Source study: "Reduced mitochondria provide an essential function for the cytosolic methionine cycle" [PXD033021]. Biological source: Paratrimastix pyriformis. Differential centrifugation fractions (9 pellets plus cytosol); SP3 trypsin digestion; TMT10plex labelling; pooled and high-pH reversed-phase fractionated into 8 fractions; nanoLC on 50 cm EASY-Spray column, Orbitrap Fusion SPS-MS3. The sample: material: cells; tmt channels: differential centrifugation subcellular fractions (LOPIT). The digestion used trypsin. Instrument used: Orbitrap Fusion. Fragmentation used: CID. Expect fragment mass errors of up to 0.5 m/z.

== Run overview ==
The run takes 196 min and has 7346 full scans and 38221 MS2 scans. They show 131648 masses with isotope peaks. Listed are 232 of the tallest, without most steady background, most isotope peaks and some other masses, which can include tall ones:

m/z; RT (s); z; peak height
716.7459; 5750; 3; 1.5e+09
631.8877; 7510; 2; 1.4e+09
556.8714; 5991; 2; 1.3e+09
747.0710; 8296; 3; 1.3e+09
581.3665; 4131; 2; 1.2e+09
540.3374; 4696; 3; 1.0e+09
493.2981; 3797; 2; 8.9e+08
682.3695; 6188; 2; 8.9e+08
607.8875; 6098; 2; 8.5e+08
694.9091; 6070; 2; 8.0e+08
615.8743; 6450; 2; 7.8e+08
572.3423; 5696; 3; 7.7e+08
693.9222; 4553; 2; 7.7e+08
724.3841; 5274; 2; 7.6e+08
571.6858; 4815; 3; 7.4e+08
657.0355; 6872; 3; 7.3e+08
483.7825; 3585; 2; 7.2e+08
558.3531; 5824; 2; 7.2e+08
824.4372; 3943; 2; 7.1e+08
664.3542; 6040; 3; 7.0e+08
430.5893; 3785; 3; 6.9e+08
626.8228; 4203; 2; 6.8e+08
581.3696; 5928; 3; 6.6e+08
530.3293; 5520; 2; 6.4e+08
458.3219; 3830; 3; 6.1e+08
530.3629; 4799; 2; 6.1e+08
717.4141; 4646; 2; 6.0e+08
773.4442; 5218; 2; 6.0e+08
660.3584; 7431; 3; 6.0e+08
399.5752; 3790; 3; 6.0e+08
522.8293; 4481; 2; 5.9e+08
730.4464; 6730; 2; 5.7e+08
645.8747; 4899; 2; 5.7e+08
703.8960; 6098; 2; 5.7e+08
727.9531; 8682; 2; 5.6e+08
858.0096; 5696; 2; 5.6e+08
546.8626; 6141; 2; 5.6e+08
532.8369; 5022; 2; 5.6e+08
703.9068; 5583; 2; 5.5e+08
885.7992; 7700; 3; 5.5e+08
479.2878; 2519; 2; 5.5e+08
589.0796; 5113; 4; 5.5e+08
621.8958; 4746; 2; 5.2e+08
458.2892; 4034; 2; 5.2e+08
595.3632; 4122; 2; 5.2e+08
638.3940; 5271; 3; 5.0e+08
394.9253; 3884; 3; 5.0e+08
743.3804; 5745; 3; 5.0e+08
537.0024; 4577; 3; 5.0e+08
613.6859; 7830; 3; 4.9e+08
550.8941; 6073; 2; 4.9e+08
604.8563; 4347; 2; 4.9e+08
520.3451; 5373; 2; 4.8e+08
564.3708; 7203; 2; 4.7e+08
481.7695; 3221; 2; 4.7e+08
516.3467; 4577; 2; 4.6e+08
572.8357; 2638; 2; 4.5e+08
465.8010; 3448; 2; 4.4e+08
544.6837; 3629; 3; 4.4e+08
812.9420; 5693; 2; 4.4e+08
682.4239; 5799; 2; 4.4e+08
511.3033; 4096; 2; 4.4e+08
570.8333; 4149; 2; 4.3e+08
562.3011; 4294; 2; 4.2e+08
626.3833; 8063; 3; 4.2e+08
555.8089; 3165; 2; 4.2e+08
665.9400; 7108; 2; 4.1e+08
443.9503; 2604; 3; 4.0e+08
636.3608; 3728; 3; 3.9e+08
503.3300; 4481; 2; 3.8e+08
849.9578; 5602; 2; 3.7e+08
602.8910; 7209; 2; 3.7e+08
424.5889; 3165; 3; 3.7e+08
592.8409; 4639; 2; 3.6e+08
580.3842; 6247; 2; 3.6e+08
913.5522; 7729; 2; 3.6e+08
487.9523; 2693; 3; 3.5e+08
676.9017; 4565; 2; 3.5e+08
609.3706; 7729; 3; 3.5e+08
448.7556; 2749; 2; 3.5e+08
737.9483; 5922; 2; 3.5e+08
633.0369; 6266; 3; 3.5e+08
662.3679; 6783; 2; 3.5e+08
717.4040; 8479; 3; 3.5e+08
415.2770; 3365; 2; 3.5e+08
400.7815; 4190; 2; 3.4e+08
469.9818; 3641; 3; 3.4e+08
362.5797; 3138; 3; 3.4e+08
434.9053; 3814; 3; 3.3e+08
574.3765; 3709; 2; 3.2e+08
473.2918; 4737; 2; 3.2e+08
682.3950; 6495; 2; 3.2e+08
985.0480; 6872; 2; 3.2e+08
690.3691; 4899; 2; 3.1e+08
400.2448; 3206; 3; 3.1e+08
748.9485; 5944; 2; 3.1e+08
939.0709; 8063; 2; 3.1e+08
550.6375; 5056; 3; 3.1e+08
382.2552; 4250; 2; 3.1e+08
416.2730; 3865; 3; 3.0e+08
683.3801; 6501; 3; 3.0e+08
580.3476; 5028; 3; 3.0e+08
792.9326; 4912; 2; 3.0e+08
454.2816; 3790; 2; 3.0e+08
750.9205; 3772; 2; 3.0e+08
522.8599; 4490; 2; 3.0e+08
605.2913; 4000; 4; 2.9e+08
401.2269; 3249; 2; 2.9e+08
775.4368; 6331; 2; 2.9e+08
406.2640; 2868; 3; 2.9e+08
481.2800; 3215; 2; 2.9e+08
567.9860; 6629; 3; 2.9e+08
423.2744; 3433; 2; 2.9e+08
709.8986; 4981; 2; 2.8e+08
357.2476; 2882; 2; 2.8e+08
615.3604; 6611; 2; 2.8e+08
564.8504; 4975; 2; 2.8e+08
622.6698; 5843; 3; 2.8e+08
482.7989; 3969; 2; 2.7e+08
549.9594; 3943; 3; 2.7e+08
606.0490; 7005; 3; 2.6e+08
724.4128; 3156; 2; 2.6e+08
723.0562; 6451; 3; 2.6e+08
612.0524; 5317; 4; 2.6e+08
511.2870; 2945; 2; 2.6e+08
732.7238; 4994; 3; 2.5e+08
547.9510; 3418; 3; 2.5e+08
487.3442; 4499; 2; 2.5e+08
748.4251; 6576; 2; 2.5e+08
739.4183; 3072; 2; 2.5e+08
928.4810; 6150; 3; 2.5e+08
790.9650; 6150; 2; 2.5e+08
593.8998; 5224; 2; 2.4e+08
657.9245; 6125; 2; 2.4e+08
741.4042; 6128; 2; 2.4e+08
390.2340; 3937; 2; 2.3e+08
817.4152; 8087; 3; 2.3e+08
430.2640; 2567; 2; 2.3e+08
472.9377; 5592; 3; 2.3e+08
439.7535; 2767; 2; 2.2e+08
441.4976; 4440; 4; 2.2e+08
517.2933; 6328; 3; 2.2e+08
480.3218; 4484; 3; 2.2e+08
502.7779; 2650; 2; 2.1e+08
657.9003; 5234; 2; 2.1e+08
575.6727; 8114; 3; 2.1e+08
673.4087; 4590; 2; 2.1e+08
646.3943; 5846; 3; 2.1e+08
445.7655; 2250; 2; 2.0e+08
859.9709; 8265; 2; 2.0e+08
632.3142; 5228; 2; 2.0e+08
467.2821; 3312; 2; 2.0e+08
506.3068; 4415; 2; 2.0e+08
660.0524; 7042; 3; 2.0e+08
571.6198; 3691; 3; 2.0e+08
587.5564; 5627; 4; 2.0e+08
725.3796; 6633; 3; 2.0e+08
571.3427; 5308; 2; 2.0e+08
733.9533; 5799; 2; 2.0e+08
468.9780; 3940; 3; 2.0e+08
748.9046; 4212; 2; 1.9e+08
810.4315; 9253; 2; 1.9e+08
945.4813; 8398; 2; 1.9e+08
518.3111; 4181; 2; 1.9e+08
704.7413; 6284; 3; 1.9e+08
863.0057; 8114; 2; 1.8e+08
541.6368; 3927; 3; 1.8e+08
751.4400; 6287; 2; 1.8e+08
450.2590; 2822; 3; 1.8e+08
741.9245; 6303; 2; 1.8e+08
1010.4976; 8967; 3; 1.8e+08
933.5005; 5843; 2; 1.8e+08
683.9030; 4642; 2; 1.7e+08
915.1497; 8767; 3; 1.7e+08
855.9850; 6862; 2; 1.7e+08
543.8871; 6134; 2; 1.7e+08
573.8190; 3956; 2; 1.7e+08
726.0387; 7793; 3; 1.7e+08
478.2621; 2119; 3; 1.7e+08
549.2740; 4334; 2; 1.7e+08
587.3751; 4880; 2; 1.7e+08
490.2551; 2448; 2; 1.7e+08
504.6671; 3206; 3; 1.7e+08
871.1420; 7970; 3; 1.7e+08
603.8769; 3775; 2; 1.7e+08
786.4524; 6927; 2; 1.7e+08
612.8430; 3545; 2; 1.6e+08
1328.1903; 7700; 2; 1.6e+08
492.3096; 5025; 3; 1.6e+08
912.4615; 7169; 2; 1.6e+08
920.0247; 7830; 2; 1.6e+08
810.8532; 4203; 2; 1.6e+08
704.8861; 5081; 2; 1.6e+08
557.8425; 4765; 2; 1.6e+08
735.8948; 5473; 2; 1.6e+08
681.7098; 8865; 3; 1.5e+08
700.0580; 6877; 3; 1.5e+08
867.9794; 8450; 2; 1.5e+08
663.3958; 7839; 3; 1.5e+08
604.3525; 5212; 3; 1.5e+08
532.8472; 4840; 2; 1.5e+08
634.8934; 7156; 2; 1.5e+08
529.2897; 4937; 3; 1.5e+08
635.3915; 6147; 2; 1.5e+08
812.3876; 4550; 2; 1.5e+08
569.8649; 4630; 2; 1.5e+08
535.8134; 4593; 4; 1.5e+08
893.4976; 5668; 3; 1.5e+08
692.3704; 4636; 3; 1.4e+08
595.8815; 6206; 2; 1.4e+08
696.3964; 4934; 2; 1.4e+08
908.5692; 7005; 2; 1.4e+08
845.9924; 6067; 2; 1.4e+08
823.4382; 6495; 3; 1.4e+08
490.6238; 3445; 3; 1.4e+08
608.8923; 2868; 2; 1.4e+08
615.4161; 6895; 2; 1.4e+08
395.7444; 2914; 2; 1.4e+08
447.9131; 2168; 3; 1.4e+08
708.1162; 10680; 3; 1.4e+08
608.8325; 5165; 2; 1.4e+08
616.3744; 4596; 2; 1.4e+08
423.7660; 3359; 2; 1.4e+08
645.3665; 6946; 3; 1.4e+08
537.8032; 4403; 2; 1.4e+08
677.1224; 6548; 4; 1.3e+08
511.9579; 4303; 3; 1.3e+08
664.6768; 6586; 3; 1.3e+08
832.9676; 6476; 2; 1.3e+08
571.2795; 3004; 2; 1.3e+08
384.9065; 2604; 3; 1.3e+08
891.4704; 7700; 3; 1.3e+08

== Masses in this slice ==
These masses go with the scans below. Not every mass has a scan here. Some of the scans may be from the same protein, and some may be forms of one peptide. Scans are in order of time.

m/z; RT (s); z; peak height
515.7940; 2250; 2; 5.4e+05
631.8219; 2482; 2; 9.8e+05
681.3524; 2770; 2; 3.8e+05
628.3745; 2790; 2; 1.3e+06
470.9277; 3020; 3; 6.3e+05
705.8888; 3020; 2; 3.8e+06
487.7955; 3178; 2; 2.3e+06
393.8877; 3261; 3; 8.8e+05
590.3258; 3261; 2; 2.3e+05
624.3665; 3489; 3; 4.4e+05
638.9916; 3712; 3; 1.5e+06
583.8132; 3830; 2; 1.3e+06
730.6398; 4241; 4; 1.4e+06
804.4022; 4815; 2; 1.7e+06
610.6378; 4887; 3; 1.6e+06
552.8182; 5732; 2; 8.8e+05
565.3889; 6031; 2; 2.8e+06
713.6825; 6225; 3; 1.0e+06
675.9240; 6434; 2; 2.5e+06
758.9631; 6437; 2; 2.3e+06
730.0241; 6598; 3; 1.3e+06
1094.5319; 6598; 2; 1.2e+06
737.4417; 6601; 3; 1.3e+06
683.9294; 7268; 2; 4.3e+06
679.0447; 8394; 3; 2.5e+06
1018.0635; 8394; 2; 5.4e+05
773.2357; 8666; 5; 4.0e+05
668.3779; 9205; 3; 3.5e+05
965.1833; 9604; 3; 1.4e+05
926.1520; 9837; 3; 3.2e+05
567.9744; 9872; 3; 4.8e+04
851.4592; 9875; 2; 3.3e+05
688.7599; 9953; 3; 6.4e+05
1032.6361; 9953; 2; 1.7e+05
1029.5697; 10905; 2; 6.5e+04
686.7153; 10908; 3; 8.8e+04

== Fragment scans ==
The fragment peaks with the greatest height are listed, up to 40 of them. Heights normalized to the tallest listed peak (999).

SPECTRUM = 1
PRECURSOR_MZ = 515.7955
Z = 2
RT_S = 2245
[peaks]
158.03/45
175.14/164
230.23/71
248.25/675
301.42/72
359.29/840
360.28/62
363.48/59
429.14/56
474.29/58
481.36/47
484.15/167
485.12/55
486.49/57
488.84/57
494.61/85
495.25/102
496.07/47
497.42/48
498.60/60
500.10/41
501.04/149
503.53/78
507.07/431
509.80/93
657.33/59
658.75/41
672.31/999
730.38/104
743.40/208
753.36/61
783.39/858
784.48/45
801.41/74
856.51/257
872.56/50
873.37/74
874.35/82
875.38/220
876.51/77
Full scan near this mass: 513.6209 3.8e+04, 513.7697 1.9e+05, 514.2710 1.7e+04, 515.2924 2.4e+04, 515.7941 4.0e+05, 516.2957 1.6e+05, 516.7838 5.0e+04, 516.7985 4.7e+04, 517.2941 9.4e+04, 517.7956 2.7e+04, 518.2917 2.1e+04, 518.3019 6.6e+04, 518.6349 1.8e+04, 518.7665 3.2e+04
Interpretation: (tmt)-AQQDALR
Confidence: 0.98
Protein: Non-SMC condensin II complex subunit D3 L homeolog (PAPYR_733, A0ABQ8V0W3)
Fragment assignments:
158.03: y1-NH3
175.14: y1
359.29: y3
360.28: y3+i
474.29: y4
507.07: prec-H2O²⁺
672.31: b4
730.38: y6
743.40: b5
856.51: b6

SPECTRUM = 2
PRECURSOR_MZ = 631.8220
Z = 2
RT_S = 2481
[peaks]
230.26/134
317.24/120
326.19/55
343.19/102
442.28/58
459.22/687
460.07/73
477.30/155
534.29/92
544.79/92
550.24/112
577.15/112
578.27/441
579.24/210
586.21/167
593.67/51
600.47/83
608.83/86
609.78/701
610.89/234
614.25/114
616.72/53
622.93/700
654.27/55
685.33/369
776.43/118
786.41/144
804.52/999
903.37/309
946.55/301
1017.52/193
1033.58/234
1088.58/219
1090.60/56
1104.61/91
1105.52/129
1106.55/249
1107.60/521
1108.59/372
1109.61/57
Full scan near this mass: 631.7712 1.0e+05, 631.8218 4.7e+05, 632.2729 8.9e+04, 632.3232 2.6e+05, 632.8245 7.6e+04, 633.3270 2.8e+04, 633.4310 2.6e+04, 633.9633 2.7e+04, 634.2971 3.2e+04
Interpretation: (tmt)-SC(cam)TPEVNAR
Confidence: 0.99
Protein: F-box domain-containing protein (PAPYR_1575, A0ABQ8UTY9)
Fragment assignments:
230.26: y4²⁺
317.24: b1
343.19: y3-NH3 or y6²⁺
442.28: y4-NH3
459.22: y4
460.07: y4+i
477.30: b2
550.24: a3
578.27: b3
579.24: b3+i
622.93: prec-H2O²⁺
685.33: y6
776.43: a5
786.41: y7
804.52: b5
903.37: b6
946.55: y8
1017.52: b7
1088.58: b8

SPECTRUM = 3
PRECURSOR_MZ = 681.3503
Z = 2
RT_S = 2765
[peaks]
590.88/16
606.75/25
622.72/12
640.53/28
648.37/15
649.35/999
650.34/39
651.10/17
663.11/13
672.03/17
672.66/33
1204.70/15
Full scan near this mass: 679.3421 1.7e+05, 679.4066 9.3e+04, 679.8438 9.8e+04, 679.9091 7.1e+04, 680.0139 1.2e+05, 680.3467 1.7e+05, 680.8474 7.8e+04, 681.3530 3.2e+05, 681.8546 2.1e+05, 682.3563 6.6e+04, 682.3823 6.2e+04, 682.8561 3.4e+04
Interpretation: (tmt)-NC(cam)M(ox)ATYK(tmt)
Confidence: 0.90
Protein: Uncharacterized protein (PAPYR_829, A0ABQ8UW42)
Fragment assignments:
640.53: y3

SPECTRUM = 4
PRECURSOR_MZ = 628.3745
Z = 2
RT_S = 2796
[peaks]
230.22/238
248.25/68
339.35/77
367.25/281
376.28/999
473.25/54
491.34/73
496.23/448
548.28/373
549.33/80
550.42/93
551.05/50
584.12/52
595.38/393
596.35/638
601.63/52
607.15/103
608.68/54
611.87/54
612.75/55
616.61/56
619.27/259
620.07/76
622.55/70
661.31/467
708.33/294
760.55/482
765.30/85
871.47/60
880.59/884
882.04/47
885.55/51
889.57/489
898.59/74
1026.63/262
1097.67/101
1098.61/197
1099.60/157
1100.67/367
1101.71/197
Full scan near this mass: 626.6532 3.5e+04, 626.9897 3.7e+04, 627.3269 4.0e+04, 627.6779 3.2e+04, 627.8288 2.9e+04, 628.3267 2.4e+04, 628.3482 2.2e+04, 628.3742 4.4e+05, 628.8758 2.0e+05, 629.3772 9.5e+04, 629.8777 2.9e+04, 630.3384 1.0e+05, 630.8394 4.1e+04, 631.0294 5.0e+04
Interpretation: (tmt)-HEVIGDK(tmt)
Confidence: 0.99
Protein: CAMK protein kinase (PAPYR_6893, A0ABQ8UIU9)
Fragment assignments:
339.35: a1
367.25: b1
376.28: y1
473.25: y2-H2O
491.34: y2
496.23: b2
548.28: y3
549.33: y3+i
595.38: b3
619.27: prec-H2O²⁺
661.31: y4
708.33: b4
760.55: y5
765.30: b5
871.47: y6-H2O
880.59: b6
889.57: y6

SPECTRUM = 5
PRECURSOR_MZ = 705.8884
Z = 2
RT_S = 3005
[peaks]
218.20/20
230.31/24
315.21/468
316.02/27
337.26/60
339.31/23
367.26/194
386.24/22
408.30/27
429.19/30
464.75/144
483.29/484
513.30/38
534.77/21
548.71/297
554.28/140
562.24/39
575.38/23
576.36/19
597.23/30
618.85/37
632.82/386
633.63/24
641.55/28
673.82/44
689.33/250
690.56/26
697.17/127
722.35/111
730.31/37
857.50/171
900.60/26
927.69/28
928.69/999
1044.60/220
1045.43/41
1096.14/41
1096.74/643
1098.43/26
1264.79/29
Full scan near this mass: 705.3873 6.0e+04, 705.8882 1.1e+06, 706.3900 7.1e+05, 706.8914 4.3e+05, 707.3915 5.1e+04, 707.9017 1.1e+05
Interpretation: (tmt)-HPPQPAAPAPAQ
Confidence: 0.99
Protein: Defective in cullin neddylation protein (PAPYR_654, A0ABQ8UU55)
Fragment assignments:
218.20: y2
315.21: y3
339.31: a1
367.26: b1
386.24: y4
464.75: b7²⁺
483.29: y5
548.71: b9²⁺
554.28: y6
632.82: b11²⁺
689.33: b4
697.17: prec-H2O²⁺
722.35: y8
857.50: b6
900.60: a7
928.69: b7
1044.60: y11
1045.43: y11+i
1096.74: b9
1264.79: b11

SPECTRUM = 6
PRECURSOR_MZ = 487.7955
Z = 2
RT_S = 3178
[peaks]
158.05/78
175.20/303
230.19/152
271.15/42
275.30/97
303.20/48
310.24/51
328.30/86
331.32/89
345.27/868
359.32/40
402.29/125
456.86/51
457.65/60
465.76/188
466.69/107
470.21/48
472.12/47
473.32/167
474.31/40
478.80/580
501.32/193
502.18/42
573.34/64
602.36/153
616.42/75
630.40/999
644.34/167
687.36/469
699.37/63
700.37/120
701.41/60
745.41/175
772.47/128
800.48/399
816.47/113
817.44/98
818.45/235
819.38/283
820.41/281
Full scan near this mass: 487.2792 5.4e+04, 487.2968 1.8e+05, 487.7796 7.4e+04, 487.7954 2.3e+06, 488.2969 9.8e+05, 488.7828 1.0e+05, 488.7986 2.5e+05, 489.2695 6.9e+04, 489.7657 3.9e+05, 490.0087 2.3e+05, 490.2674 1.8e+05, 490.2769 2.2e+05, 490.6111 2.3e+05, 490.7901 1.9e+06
Interpretation: (tmt)-TAVEGLR
Confidence: 0.99
Protein: tRNA pseudouridine(55) synthase (PAPYR_1511, A0ABQ8UVR5)
Fragment assignments:
158.05: y1-NH3
175.20: y1
271.15: y2-NH3
303.20: a1
328.30: y3-NH3
331.32: b1
345.27: y3
402.29: b2
473.32: a3
478.80: prec-H2O²⁺
501.32: b3
502.18: b3+i
573.34: y5
602.36: a4
630.40: b4
644.34: y6
687.36: b5
772.47: a6
800.48: b6

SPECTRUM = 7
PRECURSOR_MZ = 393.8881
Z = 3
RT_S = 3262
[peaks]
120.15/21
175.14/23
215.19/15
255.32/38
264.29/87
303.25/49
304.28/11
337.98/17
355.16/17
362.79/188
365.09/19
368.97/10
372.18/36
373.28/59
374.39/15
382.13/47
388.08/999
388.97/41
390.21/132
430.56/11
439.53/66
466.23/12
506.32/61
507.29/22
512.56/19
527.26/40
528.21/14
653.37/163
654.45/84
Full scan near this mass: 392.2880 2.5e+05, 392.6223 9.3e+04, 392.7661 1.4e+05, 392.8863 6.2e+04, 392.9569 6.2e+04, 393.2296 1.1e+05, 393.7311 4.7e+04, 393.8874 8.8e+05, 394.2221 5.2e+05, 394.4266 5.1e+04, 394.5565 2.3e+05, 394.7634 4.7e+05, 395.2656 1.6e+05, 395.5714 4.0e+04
Interpretation: (tmt)-YLFHSAGR
Confidence: 0.99
Protein: tRNA pseudouridine(55) synthase (PAPYR_1511, A0ABQ8UVR5)
Fragment assignments:
120.15: imm. F
175.14: y1
255.32: y5-H2O²⁺
264.29: y5²⁺
303.25: y3
372.18: y4-H2O
373.28: y4-NH3
374.39: y4-NH3+i
388.08: prec-H2O³⁺
390.21: y4
439.53: b5²⁺
506.32: b2
507.29: b2+i
527.26: y5
528.21: y5+i
653.37: b3
654.45: b3+i

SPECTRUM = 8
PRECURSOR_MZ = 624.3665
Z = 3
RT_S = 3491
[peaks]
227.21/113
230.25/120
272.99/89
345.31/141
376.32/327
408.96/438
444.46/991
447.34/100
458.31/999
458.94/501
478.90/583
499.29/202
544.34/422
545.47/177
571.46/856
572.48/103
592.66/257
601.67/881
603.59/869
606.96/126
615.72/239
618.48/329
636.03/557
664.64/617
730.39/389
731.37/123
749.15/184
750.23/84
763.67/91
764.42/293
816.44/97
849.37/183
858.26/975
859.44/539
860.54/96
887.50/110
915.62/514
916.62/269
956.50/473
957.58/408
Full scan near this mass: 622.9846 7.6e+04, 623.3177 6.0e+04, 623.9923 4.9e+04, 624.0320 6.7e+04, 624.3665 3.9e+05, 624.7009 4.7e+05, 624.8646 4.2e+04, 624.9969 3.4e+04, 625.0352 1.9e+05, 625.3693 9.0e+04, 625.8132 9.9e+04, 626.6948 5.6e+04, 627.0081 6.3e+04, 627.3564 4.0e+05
Interpretation: (tmt)-DK(tmt)GGVPEEGPAK(tmt)
Confidence: 0.99
Protein: Non-SMC condensin II complex subunit D3 L homeolog (PAPYR_733, A0ABQ8V0W3)
Fragment assignments:
345.31: b1
376.32: y1
408.96: b4²⁺
447.34: y2
458.31: b5²⁺
478.90: y7²⁺
544.34: y3
545.47: y3+i
571.46: b7²⁺
618.48: prec-H2O³⁺
636.03: b8²⁺
664.64: b9²⁺
730.39: y5
731.37: y5+i
764.42: y11²⁺
816.44: b4
915.62: b5
916.62: b5+i
956.50: y7

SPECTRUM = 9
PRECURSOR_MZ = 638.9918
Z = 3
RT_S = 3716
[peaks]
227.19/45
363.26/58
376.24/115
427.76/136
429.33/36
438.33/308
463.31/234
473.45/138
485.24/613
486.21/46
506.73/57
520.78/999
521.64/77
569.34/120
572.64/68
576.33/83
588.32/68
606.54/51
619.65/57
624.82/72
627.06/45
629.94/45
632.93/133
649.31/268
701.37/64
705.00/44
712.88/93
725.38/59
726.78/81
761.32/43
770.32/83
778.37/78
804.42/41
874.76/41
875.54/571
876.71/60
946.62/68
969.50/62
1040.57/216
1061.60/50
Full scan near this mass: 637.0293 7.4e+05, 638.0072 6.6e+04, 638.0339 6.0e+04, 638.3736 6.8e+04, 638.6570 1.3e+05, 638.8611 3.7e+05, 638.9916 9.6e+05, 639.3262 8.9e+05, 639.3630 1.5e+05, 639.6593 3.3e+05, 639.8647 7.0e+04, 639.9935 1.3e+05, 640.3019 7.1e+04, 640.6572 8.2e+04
Interpretation: (tmt)-AEASHEDAPEWSK(tmt)
Confidence: 0.99
Protein: Calcium/proton exchanger (PAPYR_4521, A0ABQ8UKY3)
Fragment assignments:
363.26: b5²⁺
376.24: y1
427.76: b6²⁺
438.33: y5²⁺
463.31: y2
473.45: a3 or y6²⁺
485.24: b7²⁺
520.78: b8²⁺
569.34: b9²⁺
588.32: b4
624.82: b10-H2O²⁺
632.93: prec-H2O³⁺
649.31: y3
725.38: b5
726.78: b11²⁺
770.32: b12²⁺
778.37: y4
875.54: y5
876.71: y5+i
946.62: y6
969.50: b7
1040.57: b8
1061.60: y7

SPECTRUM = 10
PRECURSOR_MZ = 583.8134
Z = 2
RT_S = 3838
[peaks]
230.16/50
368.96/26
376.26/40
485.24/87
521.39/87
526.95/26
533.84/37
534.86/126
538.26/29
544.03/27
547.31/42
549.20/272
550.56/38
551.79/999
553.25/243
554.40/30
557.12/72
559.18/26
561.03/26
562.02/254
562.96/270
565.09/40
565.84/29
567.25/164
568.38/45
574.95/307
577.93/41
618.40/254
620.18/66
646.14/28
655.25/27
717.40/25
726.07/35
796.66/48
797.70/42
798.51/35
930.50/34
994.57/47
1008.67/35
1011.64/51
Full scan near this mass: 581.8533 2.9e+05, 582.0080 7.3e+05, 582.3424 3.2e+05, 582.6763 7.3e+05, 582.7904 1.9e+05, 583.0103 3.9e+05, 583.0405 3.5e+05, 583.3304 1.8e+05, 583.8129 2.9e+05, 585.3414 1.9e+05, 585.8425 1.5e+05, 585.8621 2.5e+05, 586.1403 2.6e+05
Interpretation: (tmt)-TAFPAM(ox)QR
Confidence: 0.90
Protein: Uncharacterized protein (PAPYR_8162, A0ABQ8UBC9)
Fragment assignments:
521.39: y4 or a3
549.20: b3
574.95: prec-H2O²⁺
618.40: y5
717.40: b5

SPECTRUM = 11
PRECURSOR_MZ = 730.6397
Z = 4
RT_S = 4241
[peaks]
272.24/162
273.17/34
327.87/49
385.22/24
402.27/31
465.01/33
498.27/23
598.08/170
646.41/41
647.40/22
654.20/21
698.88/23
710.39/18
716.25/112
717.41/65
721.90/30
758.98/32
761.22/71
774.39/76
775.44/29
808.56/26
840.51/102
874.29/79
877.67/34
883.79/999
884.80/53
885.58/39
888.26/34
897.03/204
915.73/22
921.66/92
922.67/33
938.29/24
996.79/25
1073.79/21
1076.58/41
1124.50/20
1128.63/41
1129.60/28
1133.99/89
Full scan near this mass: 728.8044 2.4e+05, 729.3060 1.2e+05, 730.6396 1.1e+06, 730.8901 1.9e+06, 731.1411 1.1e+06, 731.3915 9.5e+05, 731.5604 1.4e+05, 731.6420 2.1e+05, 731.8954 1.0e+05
Interpretation: (tmt)-ATPFAGPGAEPEK(tmt)APAAEDRPEPR
Confidence: 0.99
Protein: Transmembrane protein (PAPYR_3156, A0ABQ8UPY5)
Fragment assignments:
272.24: y2
327.87: y5²⁺
402.27: b2
498.27: y4
598.08: y14³⁺
646.41: b4
647.40: b4+i
716.25: y18³⁺
840.51: b21³⁺ or y22³⁺
883.79: b22³⁺
1073.79: y18²⁺
1128.63: b10
1129.60: b10+i
1133.99: b19²⁺

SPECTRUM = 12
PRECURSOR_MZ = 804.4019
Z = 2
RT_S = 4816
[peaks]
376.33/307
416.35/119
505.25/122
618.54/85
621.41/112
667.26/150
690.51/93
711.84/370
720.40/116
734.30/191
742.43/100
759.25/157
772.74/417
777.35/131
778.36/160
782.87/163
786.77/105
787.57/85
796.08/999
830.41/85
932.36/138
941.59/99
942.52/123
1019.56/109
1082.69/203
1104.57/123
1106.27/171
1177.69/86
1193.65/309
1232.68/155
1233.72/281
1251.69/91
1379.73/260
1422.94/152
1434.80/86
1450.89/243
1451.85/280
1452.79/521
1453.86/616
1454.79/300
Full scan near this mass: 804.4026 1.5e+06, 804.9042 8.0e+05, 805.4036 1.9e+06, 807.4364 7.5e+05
Interpretation: (tmt)-GC(cam)GYYC(cam)LEK(tmt)
Confidence: 0.99
Protein: F-box domain-containing protein (PAPYR_1575, A0ABQ8UTY9)
Fragment assignments:
376.33: y1
505.25: y2
618.54: y3
667.26: b4
778.36: y4
830.41: b5
941.59: y5
1104.57: y6
1232.68: b8

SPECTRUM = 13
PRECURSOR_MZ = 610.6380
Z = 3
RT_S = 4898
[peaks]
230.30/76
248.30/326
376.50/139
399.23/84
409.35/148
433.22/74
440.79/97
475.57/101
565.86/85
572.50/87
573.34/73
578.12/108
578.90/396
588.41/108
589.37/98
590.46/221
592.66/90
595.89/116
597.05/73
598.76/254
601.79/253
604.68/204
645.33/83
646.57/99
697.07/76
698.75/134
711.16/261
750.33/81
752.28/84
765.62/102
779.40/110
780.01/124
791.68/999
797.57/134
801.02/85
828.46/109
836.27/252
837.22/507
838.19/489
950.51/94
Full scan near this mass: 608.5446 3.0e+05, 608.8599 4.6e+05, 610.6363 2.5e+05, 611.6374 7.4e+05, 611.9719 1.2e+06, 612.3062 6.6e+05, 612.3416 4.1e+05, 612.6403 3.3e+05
Interpretation: (tmt)-FSDEELQNDM(ox)K(tmt)
Confidence: 0.95
Protein: Uncharacterized protein (PAPYR_829, A0ABQ8UW42)
Fragment assignments:
440.79: y5²⁺
475.57: b6²⁺
578.90: b3
604.68: prec-H2O³⁺
645.33: b9-H2O²⁺
752.28: y4
837.22: b5
950.51: b6

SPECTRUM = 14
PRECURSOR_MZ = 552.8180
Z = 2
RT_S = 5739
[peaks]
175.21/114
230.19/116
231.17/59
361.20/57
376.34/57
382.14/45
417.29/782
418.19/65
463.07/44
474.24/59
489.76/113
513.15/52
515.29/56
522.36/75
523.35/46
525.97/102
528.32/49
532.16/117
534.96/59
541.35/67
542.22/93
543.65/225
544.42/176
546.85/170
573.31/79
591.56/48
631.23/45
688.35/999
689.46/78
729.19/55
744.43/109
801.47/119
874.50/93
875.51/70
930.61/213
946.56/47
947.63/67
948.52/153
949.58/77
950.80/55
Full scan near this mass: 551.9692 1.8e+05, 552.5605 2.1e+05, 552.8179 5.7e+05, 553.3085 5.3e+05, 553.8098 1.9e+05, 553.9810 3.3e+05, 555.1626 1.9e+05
Interpretation: (tmt)-MLVDLER
Confidence: 0.99
Protein: Non-SMC condensin II complex subunit D3 L homeolog (PAPYR_733, A0ABQ8V0W3)
Fragment assignments:
175.21: y1
361.20: b1
417.29: y3
418.19: y3+i
474.24: b2
515.29: y4-NH3
532.16: y4
543.65: prec-H2O²⁺
573.31: b3
631.23: y5
688.35: b4
689.46: b4+i
744.43: y6
801.47: b5
930.61: b6

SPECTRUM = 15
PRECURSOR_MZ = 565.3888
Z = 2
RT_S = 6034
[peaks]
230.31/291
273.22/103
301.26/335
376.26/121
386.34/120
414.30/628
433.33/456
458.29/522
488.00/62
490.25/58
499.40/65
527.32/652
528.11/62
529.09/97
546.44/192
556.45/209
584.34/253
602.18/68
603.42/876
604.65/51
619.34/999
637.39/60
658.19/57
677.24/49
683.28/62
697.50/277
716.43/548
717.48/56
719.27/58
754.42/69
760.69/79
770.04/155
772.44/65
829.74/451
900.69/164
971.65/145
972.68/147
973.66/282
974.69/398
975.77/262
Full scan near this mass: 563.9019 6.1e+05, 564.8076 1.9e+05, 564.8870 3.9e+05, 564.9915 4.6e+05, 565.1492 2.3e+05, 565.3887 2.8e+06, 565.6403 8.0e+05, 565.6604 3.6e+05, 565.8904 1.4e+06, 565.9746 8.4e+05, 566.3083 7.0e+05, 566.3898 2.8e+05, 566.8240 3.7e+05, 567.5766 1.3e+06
Interpretation: (tmt)-ALLGLGK(tmt)
Confidence: 0.99
Protein: F-box domain-containing protein (PAPYR_1575, A0ABQ8UTY9)
Fragment assignments:
273.22: a1
301.26: b1
376.26: y1
386.34: a2
414.30: b2
433.33: y2
499.40: a3
527.32: b3
546.44: y3
584.34: b4
603.42: y4
697.50: b5
716.43: y5
717.48: y5+i
754.42: b6
829.74: y6

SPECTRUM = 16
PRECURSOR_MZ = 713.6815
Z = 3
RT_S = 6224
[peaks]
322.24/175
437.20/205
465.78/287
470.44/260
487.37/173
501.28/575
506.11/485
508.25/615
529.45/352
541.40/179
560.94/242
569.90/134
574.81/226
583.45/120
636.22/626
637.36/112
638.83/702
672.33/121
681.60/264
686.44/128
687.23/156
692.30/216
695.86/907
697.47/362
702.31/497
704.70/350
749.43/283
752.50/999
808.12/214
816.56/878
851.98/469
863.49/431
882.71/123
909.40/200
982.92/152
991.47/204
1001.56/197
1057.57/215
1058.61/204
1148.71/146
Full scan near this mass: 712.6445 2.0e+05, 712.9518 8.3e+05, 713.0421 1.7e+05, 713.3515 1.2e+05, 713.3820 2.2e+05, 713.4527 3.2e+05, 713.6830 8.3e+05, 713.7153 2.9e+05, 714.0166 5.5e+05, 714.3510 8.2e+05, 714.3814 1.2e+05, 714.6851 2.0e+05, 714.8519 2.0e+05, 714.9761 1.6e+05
Interpretation: (tmt)-HLFMGDAFQNLQADM(ox)R
Confidence: 0.99
Protein: Uncharacterized protein (PAPYR_829, A0ABQ8UW42)
Fragment assignments:
322.24: y2
437.20: y3
465.78: b6²⁺
487.37: y8-H2O²⁺
501.28: b7²⁺
508.25: y4
560.94: y9-H2O²⁺
569.90: y9²⁺
574.81: b8²⁺
636.22: y5
637.36: y5+i
638.83: b9²⁺
695.86: b10²⁺
749.43: y6
752.50: b11²⁺
816.56: b12²⁺
851.98: b13²⁺
863.49: y7
909.40: b14²⁺
982.92: b15²⁺
991.47: y8
1001.56: b7
1148.71: b8

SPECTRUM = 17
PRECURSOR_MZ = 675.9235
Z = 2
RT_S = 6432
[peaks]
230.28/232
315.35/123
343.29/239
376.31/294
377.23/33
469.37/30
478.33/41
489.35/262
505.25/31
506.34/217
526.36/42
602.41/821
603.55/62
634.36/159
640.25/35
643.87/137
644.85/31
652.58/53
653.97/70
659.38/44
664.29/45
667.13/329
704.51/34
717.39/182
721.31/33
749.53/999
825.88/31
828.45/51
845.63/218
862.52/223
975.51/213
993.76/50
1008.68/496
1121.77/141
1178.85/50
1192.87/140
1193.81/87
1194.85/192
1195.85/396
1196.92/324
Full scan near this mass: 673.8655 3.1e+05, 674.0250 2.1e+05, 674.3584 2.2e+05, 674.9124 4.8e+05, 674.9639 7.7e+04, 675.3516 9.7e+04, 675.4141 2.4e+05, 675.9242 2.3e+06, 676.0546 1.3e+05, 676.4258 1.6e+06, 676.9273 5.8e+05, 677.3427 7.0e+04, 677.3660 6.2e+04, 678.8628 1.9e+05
Interpretation: (tmt)-LYQDILK(tmt)
Confidence: 0.99
Protein: tRNA pseudouridine(55) synthase (PAPYR_1511, A0ABQ8UVR5)
Fragment assignments:
315.35: a1
343.29: b1
376.31: y1
377.23: y1+i
478.33: a2
489.35: y2
506.34: b2
602.41: y3
603.55: y3+i
634.36: b3
667.13: prec-H2O²⁺
717.39: y4
721.31: a4
749.53: b4
828.45: y5-NH3
845.63: y5
862.52: b5
975.51: b6
1008.68: y6

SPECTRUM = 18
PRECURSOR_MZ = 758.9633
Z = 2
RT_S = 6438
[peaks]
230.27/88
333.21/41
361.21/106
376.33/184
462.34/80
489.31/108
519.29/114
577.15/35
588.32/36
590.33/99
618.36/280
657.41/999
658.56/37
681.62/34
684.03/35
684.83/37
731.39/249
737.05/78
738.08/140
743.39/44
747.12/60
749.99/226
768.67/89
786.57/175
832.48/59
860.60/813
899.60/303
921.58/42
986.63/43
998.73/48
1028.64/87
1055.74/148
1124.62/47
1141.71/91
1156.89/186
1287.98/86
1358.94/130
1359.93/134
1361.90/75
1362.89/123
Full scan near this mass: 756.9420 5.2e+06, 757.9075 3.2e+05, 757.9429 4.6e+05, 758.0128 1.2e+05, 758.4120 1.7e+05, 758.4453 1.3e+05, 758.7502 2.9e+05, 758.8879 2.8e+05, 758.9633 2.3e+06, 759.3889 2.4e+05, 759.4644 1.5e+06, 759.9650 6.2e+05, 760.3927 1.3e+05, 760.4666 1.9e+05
Interpretation: (tmt)-MTGVLEPALK(tmt)
Confidence: 0.99
Protein: Calcium/proton exchanger (PAPYR_4521, A0ABQ8UKY3)
Fragment assignments:
333.21: a1
361.21: b1
376.33: y1
462.34: b2
489.31: y2
519.29: b3
590.33: a4
618.36: b4
657.41: y4
658.56: y4+i
731.39: b5
749.99: prec-H2O²⁺
786.57: y5
832.48: a6
860.60: b6
899.60: y6
998.73: y7
1028.64: b8
1055.74: y8
1124.62: b9-NH3
1141.71: b9
1156.89: y9

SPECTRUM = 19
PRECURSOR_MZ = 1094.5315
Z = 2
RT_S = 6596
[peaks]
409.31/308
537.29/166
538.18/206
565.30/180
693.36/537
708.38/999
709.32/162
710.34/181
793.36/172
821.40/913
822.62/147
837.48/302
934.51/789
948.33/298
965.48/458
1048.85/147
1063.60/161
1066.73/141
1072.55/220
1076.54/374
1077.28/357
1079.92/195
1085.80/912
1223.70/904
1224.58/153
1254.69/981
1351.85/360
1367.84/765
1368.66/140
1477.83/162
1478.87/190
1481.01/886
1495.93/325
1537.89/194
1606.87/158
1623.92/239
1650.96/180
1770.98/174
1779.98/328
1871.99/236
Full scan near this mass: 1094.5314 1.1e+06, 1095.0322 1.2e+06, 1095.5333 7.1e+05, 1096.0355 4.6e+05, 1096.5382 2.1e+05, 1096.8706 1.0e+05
Interpretation: (tmt)-STFQQLC(cam)EQEGLEFSR
Confidence: 0.99
Protein: F-box domain-containing protein (PAPYR_1575, A0ABQ8UTY9)
Fragment assignments:
409.31: y3
537.29: a3
538.18: y4
565.30: b3
693.36: b4
708.38: y6
709.32: y6+i
793.36: a5
821.40: b5
837.48: y7
934.51: b6
965.48: y8
1066.73: a7
1076.54: b7-H2O
1085.80: prec-H2O²⁺
1223.70: b8
1224.58: b8+i
1254.69: y10
1351.85: b9
1367.84: y11
1368.66: y11+i
1477.83: y12-H2O
1478.87: y12-NH3
1481.01: b10
1495.93: y12
1537.89: b11
1606.87: y13-NH3
1623.92: y13
1650.96: b12
1770.98: y14
1779.98: b13
1871.99: y15

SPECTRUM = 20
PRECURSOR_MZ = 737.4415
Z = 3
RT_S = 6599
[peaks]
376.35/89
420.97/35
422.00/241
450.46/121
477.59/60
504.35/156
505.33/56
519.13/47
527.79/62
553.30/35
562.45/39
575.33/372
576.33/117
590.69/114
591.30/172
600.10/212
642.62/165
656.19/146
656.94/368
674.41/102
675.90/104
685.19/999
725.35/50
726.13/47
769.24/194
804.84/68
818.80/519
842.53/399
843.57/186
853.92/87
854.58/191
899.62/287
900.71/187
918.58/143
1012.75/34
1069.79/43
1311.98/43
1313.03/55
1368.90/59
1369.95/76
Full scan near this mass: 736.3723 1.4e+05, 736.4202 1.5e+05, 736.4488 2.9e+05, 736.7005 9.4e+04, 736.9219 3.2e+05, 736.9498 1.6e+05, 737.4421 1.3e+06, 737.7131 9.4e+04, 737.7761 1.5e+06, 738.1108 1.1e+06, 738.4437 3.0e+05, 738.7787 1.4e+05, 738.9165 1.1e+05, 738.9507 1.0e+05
Interpretation: (tmt)-NVHIFLTSGLGPAVAQK(tmt)
Confidence: 0.99
Protein: Uncharacterized protein (PAPYR_829, A0ABQ8UW42)
Fragment assignments:
376.35: y1
420.97: b5²⁺
422.00: y6²⁺
450.46: y7²⁺
477.59: b6²⁺
504.35: y2
505.33: y2+i
527.79: b7²⁺
575.33: y3
576.33: y3+i
591.30: b9-NH3²⁺ or b9-H2O²⁺
600.10: b9²⁺
656.19: b10²⁺
674.41: y4
675.90: b11-H2O²⁺
685.19: b11²⁺
769.24: b13²⁺
818.80: b14²⁺
842.53: y6
843.57: y6+i
853.92: b15²⁺
899.62: y7
900.71: y7+i
1012.75: y8
1069.79: y9
1368.90: b11

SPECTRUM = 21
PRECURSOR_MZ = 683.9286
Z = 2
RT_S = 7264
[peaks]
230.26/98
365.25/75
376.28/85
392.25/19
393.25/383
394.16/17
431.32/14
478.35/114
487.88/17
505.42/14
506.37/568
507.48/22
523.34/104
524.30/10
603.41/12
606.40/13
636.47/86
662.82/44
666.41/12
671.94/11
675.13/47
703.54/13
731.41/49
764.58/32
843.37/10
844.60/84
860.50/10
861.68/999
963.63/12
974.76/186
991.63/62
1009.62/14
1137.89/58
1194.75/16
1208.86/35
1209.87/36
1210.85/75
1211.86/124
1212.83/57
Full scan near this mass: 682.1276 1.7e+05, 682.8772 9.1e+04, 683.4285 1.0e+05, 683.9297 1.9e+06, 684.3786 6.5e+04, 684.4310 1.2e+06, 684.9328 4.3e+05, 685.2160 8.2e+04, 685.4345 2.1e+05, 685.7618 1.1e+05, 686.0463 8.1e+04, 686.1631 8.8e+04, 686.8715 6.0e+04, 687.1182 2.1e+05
Interpretation: (tmt)-YLPQLFK(tmt)
Confidence: 0.99
Protein: F-box domain-containing protein (PAPYR_1575, A0ABQ8UTY9)
Fragment assignments:
365.25: a1
376.28: y1
393.25: b1
394.16: b1+i
478.35: a2
505.42: y2-H2O
506.37: b2
507.48: b2+i
523.34: y2
524.30: y2+i
603.41: b3
636.47: y3
675.13: prec-H2O²⁺
731.41: b4
764.58: y4
844.60: b5
861.68: y5
974.76: y6
991.63: b6

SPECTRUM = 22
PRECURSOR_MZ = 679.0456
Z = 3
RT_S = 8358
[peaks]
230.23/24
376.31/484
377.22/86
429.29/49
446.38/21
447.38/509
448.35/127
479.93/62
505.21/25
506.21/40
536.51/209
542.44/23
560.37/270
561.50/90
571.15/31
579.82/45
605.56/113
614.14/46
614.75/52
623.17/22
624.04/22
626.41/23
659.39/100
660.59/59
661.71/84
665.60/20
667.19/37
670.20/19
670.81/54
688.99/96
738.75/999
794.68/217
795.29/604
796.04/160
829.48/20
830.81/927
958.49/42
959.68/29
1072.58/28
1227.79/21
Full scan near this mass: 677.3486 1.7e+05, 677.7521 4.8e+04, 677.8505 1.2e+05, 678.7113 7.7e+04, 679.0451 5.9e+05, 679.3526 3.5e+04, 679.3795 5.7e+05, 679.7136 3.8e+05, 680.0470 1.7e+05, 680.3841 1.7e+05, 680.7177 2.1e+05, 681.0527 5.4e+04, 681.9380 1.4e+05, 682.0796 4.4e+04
Interpretation: (tmt)-EFPPEEISSMVLAK(tmt)
Confidence: 0.99
Protein: Uncharacterized protein (PAPYR_829, A0ABQ8UW42)
Fragment assignments:
376.31: y1
377.22: y1+i
429.29: y2-H2O
447.38: y2
448.35: y2+i
506.21: b2
536.51: b7²⁺
542.44: y3-H2O
560.37: y3
561.50: y3+i
579.82: b8²⁺
623.17: b9²⁺
659.39: y4
688.99: b10²⁺
738.75: b11²⁺
795.29: b12²⁺
829.48: b5
830.81: b13²⁺
958.49: b6
959.68: b6+i

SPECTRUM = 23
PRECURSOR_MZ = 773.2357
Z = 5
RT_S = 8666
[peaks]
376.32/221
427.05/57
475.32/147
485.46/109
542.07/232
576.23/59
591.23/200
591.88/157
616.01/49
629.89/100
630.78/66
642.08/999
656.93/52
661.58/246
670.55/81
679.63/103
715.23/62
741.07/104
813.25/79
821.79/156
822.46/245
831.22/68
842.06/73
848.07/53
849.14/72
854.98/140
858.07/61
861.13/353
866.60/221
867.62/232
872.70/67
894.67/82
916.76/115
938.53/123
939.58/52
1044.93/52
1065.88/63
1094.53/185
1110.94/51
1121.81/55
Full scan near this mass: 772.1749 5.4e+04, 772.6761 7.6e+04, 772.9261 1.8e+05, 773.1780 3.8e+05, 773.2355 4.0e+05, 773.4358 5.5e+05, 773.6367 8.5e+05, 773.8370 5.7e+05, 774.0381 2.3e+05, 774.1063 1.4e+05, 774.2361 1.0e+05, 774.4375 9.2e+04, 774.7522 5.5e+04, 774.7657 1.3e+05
Interpretation: (tmt)-GIPAGSSAVLVTGPILEEEVAPAPPTATATATSTVK(tmt)
Confidence: 0.60
Other possibilities: another sequence or form (0.40)
Protein: F-box domain-containing protein (PAPYR_1575, A0ABQ8UTY9), if the peptide is right
Fragment assignments:
376.32: y1
475.32: y2
485.46: b9²⁺
542.07: b10²⁺
576.23: y3
642.08: b12²⁺
670.55: b13²⁺
1110.94: b21²⁺

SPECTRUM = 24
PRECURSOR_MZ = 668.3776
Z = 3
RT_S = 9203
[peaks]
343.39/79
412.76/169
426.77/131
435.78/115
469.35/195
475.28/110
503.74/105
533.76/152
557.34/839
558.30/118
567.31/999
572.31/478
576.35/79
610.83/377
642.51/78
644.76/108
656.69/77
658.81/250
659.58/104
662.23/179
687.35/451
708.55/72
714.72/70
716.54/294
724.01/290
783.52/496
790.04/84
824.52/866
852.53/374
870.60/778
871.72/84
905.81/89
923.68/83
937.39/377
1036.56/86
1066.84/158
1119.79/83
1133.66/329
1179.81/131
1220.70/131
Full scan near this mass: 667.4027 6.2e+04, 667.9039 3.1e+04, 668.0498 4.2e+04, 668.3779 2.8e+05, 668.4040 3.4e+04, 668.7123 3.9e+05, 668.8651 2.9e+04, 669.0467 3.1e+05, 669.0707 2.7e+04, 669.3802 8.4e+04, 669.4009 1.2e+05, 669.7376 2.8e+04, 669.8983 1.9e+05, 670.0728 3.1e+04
Interpretation: (tmt)-IVDILSPVLHDFSYR
Confidence: 0.99
Protein: Uncharacterized protein (PAPYR_829, A0ABQ8UW42)
Fragment assignments:
343.39: b1
412.76: y6²⁺
435.78: b6²⁺
469.35: y7²⁺
475.28: b7-H2O²⁺
533.76: b8²⁺
557.34: b3
558.30: b3+i
567.31: y9²⁺
572.31: y4
610.83: y10²⁺
642.51: a4
687.35: y5
716.54: b11²⁺
724.01: y12²⁺
783.52: b5
790.04: b12²⁺
824.52: y6
852.53: b6-H2O
870.60: b6
871.72: b6+i
937.39: y7
1036.56: y8
1066.84: b8
1133.66: y9
1179.81: b9
1220.70: y10

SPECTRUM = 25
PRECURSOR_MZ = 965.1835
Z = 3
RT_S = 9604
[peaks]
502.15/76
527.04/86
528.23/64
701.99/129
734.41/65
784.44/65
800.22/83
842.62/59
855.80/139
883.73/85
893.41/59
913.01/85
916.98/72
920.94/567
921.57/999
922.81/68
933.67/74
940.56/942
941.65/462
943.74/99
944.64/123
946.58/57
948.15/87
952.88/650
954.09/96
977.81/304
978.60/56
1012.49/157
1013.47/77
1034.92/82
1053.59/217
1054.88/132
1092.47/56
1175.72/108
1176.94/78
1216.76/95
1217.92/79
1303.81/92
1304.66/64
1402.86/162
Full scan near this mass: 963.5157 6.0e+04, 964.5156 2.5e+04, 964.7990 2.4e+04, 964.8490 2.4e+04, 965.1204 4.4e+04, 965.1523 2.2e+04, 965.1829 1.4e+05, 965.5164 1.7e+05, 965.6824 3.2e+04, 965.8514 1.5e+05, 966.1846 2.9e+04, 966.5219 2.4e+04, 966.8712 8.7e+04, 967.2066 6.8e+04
Interpretation: (tmt)-VAQQQEVYQVM(ox)QYIPVIEDIVR
Confidence: 0.99
Protein: Uncharacterized protein (PAPYR_829, A0ABQ8UW42)
Fragment assignments:
502.15: y4
701.99: b10²⁺
784.44: b5
920.94: b13²⁺
940.56: y8
977.81: b14²⁺
1012.49: b7
1013.47: b7+i
1053.59: y9
1175.72: b8
1216.76: y10
1217.92: y10+i
1303.81: b9
1304.66: b9+i
1402.86: b10

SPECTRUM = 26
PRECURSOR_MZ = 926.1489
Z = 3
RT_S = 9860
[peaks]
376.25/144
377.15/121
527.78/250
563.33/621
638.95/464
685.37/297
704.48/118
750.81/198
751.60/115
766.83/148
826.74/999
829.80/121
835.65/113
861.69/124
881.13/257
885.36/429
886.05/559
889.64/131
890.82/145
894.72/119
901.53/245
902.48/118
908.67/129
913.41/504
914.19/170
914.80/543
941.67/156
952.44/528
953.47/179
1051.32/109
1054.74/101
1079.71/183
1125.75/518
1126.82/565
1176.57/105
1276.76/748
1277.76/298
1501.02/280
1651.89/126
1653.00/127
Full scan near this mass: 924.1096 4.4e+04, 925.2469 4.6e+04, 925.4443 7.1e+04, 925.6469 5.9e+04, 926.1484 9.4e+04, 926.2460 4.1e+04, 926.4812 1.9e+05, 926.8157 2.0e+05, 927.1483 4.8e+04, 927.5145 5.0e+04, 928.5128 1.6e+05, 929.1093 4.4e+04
Interpretation: (tmt)-TPTPPAFLAPFMPQVPTTSEFDR
Confidence: 0.90
Protein: Transmembrane CLPTM1 family protein (PAPYR_3652, A0ABQ8UM54)
Fragment assignments:
638.95: y11²⁺
685.37: b11²⁺
704.48: y12²⁺
826.74: y14²⁺
913.41: b15²⁺
941.67: b7
952.44: y8
953.47: y8+i
1054.74: b8
1125.75: b9
1276.76: y11
1277.76: y11+i
1501.02: b12
1651.89: y14
1653.00: y14+i

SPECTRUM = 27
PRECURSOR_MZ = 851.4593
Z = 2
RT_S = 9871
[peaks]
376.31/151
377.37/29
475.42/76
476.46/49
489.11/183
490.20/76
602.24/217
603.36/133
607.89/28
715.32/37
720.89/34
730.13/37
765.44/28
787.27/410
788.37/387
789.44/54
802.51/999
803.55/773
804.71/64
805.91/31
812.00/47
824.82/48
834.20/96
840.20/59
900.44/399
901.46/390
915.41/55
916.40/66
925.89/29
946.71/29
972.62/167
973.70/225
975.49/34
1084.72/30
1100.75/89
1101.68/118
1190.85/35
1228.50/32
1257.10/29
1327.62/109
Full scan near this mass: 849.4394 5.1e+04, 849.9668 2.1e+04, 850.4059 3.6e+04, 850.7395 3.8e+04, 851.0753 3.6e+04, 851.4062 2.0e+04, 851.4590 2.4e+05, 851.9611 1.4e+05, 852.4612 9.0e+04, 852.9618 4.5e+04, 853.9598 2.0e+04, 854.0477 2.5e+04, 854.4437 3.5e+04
Interpretation: (ac)-MEWIQGLPTEVK(tmt)
Confidence: 0.99
Protein: Uncharacterized protein (PAPYR_3084, A0ABQ8UNR6)
Fragment assignments:
376.31: y1
377.37: y1+i
475.42: y2
489.11: b3
490.20: b3+i
602.24: b4
787.27: b6
802.51: y5
900.44: b7
915.41: y6
972.62: y7
1100.75: y8

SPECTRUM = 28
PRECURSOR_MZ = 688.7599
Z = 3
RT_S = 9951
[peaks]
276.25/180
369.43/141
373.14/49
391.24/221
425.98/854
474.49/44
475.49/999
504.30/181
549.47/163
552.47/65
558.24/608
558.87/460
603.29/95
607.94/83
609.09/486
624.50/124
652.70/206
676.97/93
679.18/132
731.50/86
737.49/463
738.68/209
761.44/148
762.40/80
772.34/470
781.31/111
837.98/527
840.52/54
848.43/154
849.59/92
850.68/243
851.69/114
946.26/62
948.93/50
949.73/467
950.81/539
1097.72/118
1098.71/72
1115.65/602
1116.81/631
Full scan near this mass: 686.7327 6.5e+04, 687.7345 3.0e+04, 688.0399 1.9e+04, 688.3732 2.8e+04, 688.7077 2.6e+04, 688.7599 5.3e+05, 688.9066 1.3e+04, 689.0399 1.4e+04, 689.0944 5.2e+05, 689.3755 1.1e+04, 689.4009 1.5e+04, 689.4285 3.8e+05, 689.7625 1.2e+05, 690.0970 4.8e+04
Interpretation: (tmt)-LAPIIIVPGLSASVLDTR
Confidence: 0.99
Protein: Phosphatidylcholine-sterol acyltransferase (PAPYR_7697, A0ABQ8UCI0)
Fragment assignments:
276.25: y2
369.43: b5²⁺
373.14: y3-H2O
391.24: y3
425.98: b6²⁺
475.49: b7²⁺
504.30: y4
549.47: y11-H2O²⁺
552.47: b9²⁺
558.24: y11²⁺
603.29: y5
607.94: y12²⁺
609.09: b10²⁺
624.50: b4
652.70: b11²⁺
679.18: b12-H2O²⁺
731.50: b13²⁺
737.49: b5
738.68: b5+i
761.44: y7
762.40: y7+i
781.31: b14²⁺
837.98: b15²⁺
848.43: y8
849.59: y8+i
850.68: b6
851.69: b6+i
949.73: b7
1115.65: y11

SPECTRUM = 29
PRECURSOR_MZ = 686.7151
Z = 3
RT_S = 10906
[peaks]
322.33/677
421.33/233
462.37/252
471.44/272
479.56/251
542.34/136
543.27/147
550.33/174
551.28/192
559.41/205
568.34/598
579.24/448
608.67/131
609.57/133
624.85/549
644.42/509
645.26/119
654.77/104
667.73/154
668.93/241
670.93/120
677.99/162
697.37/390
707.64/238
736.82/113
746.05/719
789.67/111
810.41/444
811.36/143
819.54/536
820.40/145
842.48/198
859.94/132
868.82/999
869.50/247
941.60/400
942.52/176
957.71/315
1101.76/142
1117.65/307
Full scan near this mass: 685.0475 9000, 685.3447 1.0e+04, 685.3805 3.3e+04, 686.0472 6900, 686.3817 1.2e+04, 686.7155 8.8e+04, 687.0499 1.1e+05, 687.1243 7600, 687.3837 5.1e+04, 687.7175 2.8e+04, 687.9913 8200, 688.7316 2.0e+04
Interpretation: (tmt)-ISITPTVC(cam)FIEFVFR
Confidence: 0.99
Protein: Solute carrier family 35 member E3 (PAPYR_10838, A0ABQ8U7Y5)
Fragment assignments:
322.33: y2
421.33: y3
462.37: b7-H2O²⁺
471.44: b7²⁺
479.56: y7²⁺
542.34: b8-H2O²⁺
543.27: b3
550.33: y4-H2O or y8-H2O²⁺
551.28: b8²⁺ or y4-NH3
559.41: y8²⁺
568.34: y4
608.67: y9²⁺
624.85: b9²⁺
644.42: b4
645.26: b4+i
697.37: y5
746.05: b11²⁺
810.41: y6
811.36: y6+i
819.54: b12²⁺
842.48: b6
868.82: b13²⁺
941.60: b7
957.71: y7
1101.76: b8
1117.65: y8

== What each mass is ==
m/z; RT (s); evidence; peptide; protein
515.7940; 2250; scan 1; (tmt)-AQQDALR; Non-SMC condensin II complex subunit D3 L homeolog (A0ABQ8V0W3)
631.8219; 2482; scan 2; (tmt)-SC(cam)TPEVNAR; F-box domain-containing protein (A0ABQ8UTY9)
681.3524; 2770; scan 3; (tmt)-NC(cam)M(ox)ATYK(tmt); Uncharacterized protein (A0ABQ8UW42)
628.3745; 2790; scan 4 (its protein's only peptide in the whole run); (tmt)-HEVIGDK(tmt); CAMK protein kinase (A0ABQ8UIU9) (rests on one peptide)
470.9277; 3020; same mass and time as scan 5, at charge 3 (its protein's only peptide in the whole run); (tmt)-HPPQPAAPAPAQ; Defective in cullin neddylation protein (A0ABQ8UU55) (rests on one peptide)
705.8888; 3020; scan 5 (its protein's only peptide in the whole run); (tmt)-HPPQPAAPAPAQ; Defective in cullin neddylation protein (A0ABQ8UU55) (rests on one peptide)
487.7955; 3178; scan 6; (tmt)-TAVEGLR; tRNA pseudouridine(55) synthase (A0ABQ8UVR5)
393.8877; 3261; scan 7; (tmt)-YLFHSAGR; tRNA pseudouridine(55) synthase (A0ABQ8UVR5)
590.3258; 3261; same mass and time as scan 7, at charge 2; (tmt)-YLFHSAGR; tRNA pseudouridine(55) synthase (A0ABQ8UVR5)
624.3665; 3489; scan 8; (tmt)-DK(tmt)GGVPEEGPAK(tmt); Non-SMC condensin II complex subunit D3 L homeolog (A0ABQ8V0W3)
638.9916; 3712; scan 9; (tmt)-AEASHEDAPEWSK(tmt); Calcium/proton exchanger (A0ABQ8UKY3)
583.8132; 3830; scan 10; (tmt)-TAFPAM(ox)QR; Uncharacterized protein (A0ABQ8UBC9)
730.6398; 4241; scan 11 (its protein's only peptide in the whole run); (tmt)-ATPFAGPGAEPEK(tmt)APAAEDRPEPR; Transmembrane protein (A0ABQ8UPY5) (rests on one peptide)
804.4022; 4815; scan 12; (tmt)-GC(cam)GYYC(cam)LEK(tmt); F-box domain-containing protein (A0ABQ8UTY9)
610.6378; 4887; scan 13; (tmt)-FSDEELQNDM(ox)K(tmt); Uncharacterized protein (A0ABQ8UW42)
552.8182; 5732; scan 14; (tmt)-MLVDLER; Non-SMC condensin II complex subunit D3 L homeolog (A0ABQ8V0W3)
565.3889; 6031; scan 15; (tmt)-ALLGLGK(tmt); F-box domain-containing protein (A0ABQ8UTY9)
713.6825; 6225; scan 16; (tmt)-HLFMGDAFQNLQADM(ox)R; Uncharacterized protein (A0ABQ8UW42)
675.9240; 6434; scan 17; (tmt)-LYQDILK(tmt); tRNA pseudouridine(55) synthase (A0ABQ8UVR5)
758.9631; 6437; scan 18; (tmt)-MTGVLEPALK(tmt); Calcium/proton exchanger (A0ABQ8UKY3)
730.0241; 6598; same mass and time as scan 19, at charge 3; (tmt)-STFQQLC(cam)EQEGLEFSR; F-box domain-containing protein (A0ABQ8UTY9)
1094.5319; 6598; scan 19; (tmt)-STFQQLC(cam)EQEGLEFSR; F-box domain-containing protein (A0ABQ8UTY9)
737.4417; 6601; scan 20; (tmt)-NVHIFLTSGLGPAVAQK(tmt); Uncharacterized protein (A0ABQ8UW42)
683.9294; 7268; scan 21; (tmt)-YLPQLFK(tmt); F-box domain-containing protein (A0ABQ8UTY9)
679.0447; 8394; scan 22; (tmt)-EFPPEEISSMVLAK(tmt); Uncharacterized protein (A0ABQ8UW42)
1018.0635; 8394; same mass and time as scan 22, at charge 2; (tmt)-EFPPEEISSMVLAK(tmt); Uncharacterized protein (A0ABQ8UW42)
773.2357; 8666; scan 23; (tmt)-GIPAGSSAVLVTGPILEEEVAPAPPTATATATSTVK(tmt) (uncertain); F-box domain-containing protein (A0ABQ8UTY9), if the peptide is right
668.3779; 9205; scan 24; (tmt)-IVDILSPVLHDFSYR; Uncharacterized protein (A0ABQ8UW42)
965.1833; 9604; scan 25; (tmt)-VAQQQEVYQVM(ox)QYIPVIEDIVR; Uncharacterized protein (A0ABQ8UW42)
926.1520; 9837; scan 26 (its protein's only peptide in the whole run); (tmt)-TPTPPAFLAPFMPQVPTTSEFDR; Transmembrane CLPTM1 family protein (A0ABQ8UM54) (rests on one peptide)
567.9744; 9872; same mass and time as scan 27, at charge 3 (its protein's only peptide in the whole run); (ac)-MEWIQGLPTEVK(tmt); Uncharacterized protein (A0ABQ8UNR6) (rests on one peptide)
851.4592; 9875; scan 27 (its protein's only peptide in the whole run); (ac)-MEWIQGLPTEVK(tmt); Uncharacterized protein (A0ABQ8UNR6) (rests on one peptide)
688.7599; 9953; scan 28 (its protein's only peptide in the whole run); (tmt)-LAPIIIVPGLSASVLDTR; Phosphatidylcholine-sterol acyltransferase (A0ABQ8UCI0) (rests on one peptide)
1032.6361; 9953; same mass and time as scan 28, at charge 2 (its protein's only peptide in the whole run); (tmt)-LAPIIIVPGLSASVLDTR; Phosphatidylcholine-sterol acyltransferase (A0ABQ8UCI0) (rests on one peptide)
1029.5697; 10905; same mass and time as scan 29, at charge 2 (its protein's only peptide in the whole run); (tmt)-ISITPTVC(cam)FIEFVFR; Solute carrier family 35 member E3 (A0ABQ8U7Y5) (rests on one peptide)
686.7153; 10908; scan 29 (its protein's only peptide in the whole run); (tmt)-ISITPTVC(cam)FIEFVFR; Solute carrier family 35 member E3 (A0ABQ8U7Y5) (rests on one peptide)

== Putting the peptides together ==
- Scans 1, 8 and 14: 3 peptides of Non-SMC condensin II complex subunit D3 L homeolog (PAPYR_733, A0ABQ8V0W3). These scans cover residues 138-149, 264-270 and 2598-2604 of its 2655 residues.
- Scans 2, 12, 15, 19 and 21: 5 peptides of F-box domain-containing protein (PAPYR_1575, A0ABQ8UTY9). These scans cover residues 11-35, 64-70, 224-230 and 268-276 of its 376 residues. Scan 23 may belong here too.
- Scans 3, 13, 16, 20, 22, 24 and 25: 7 peptides of Uncharacterized protein (PAPYR_829, A0ABQ8UW42). These scans cover residues 170-186, 276-282, 304-318, 362-377, 543-564, 762-772 and 798-811 of its 898 residues.
- Scans 6, 7 and 17: 3 peptides of tRNA pseudouridine(55) synthase (PAPYR_1511, A0ABQ8UVR5). These scans cover residues 16-22, 91-97 and 580-587 of its 799 residues.
- Scans 9 and 18: 2 peptides of Calcium/proton exchanger (PAPYR_4521, A0ABQ8UKY3). These scans cover residues 830-842 and 863-872 of its 1018 residues.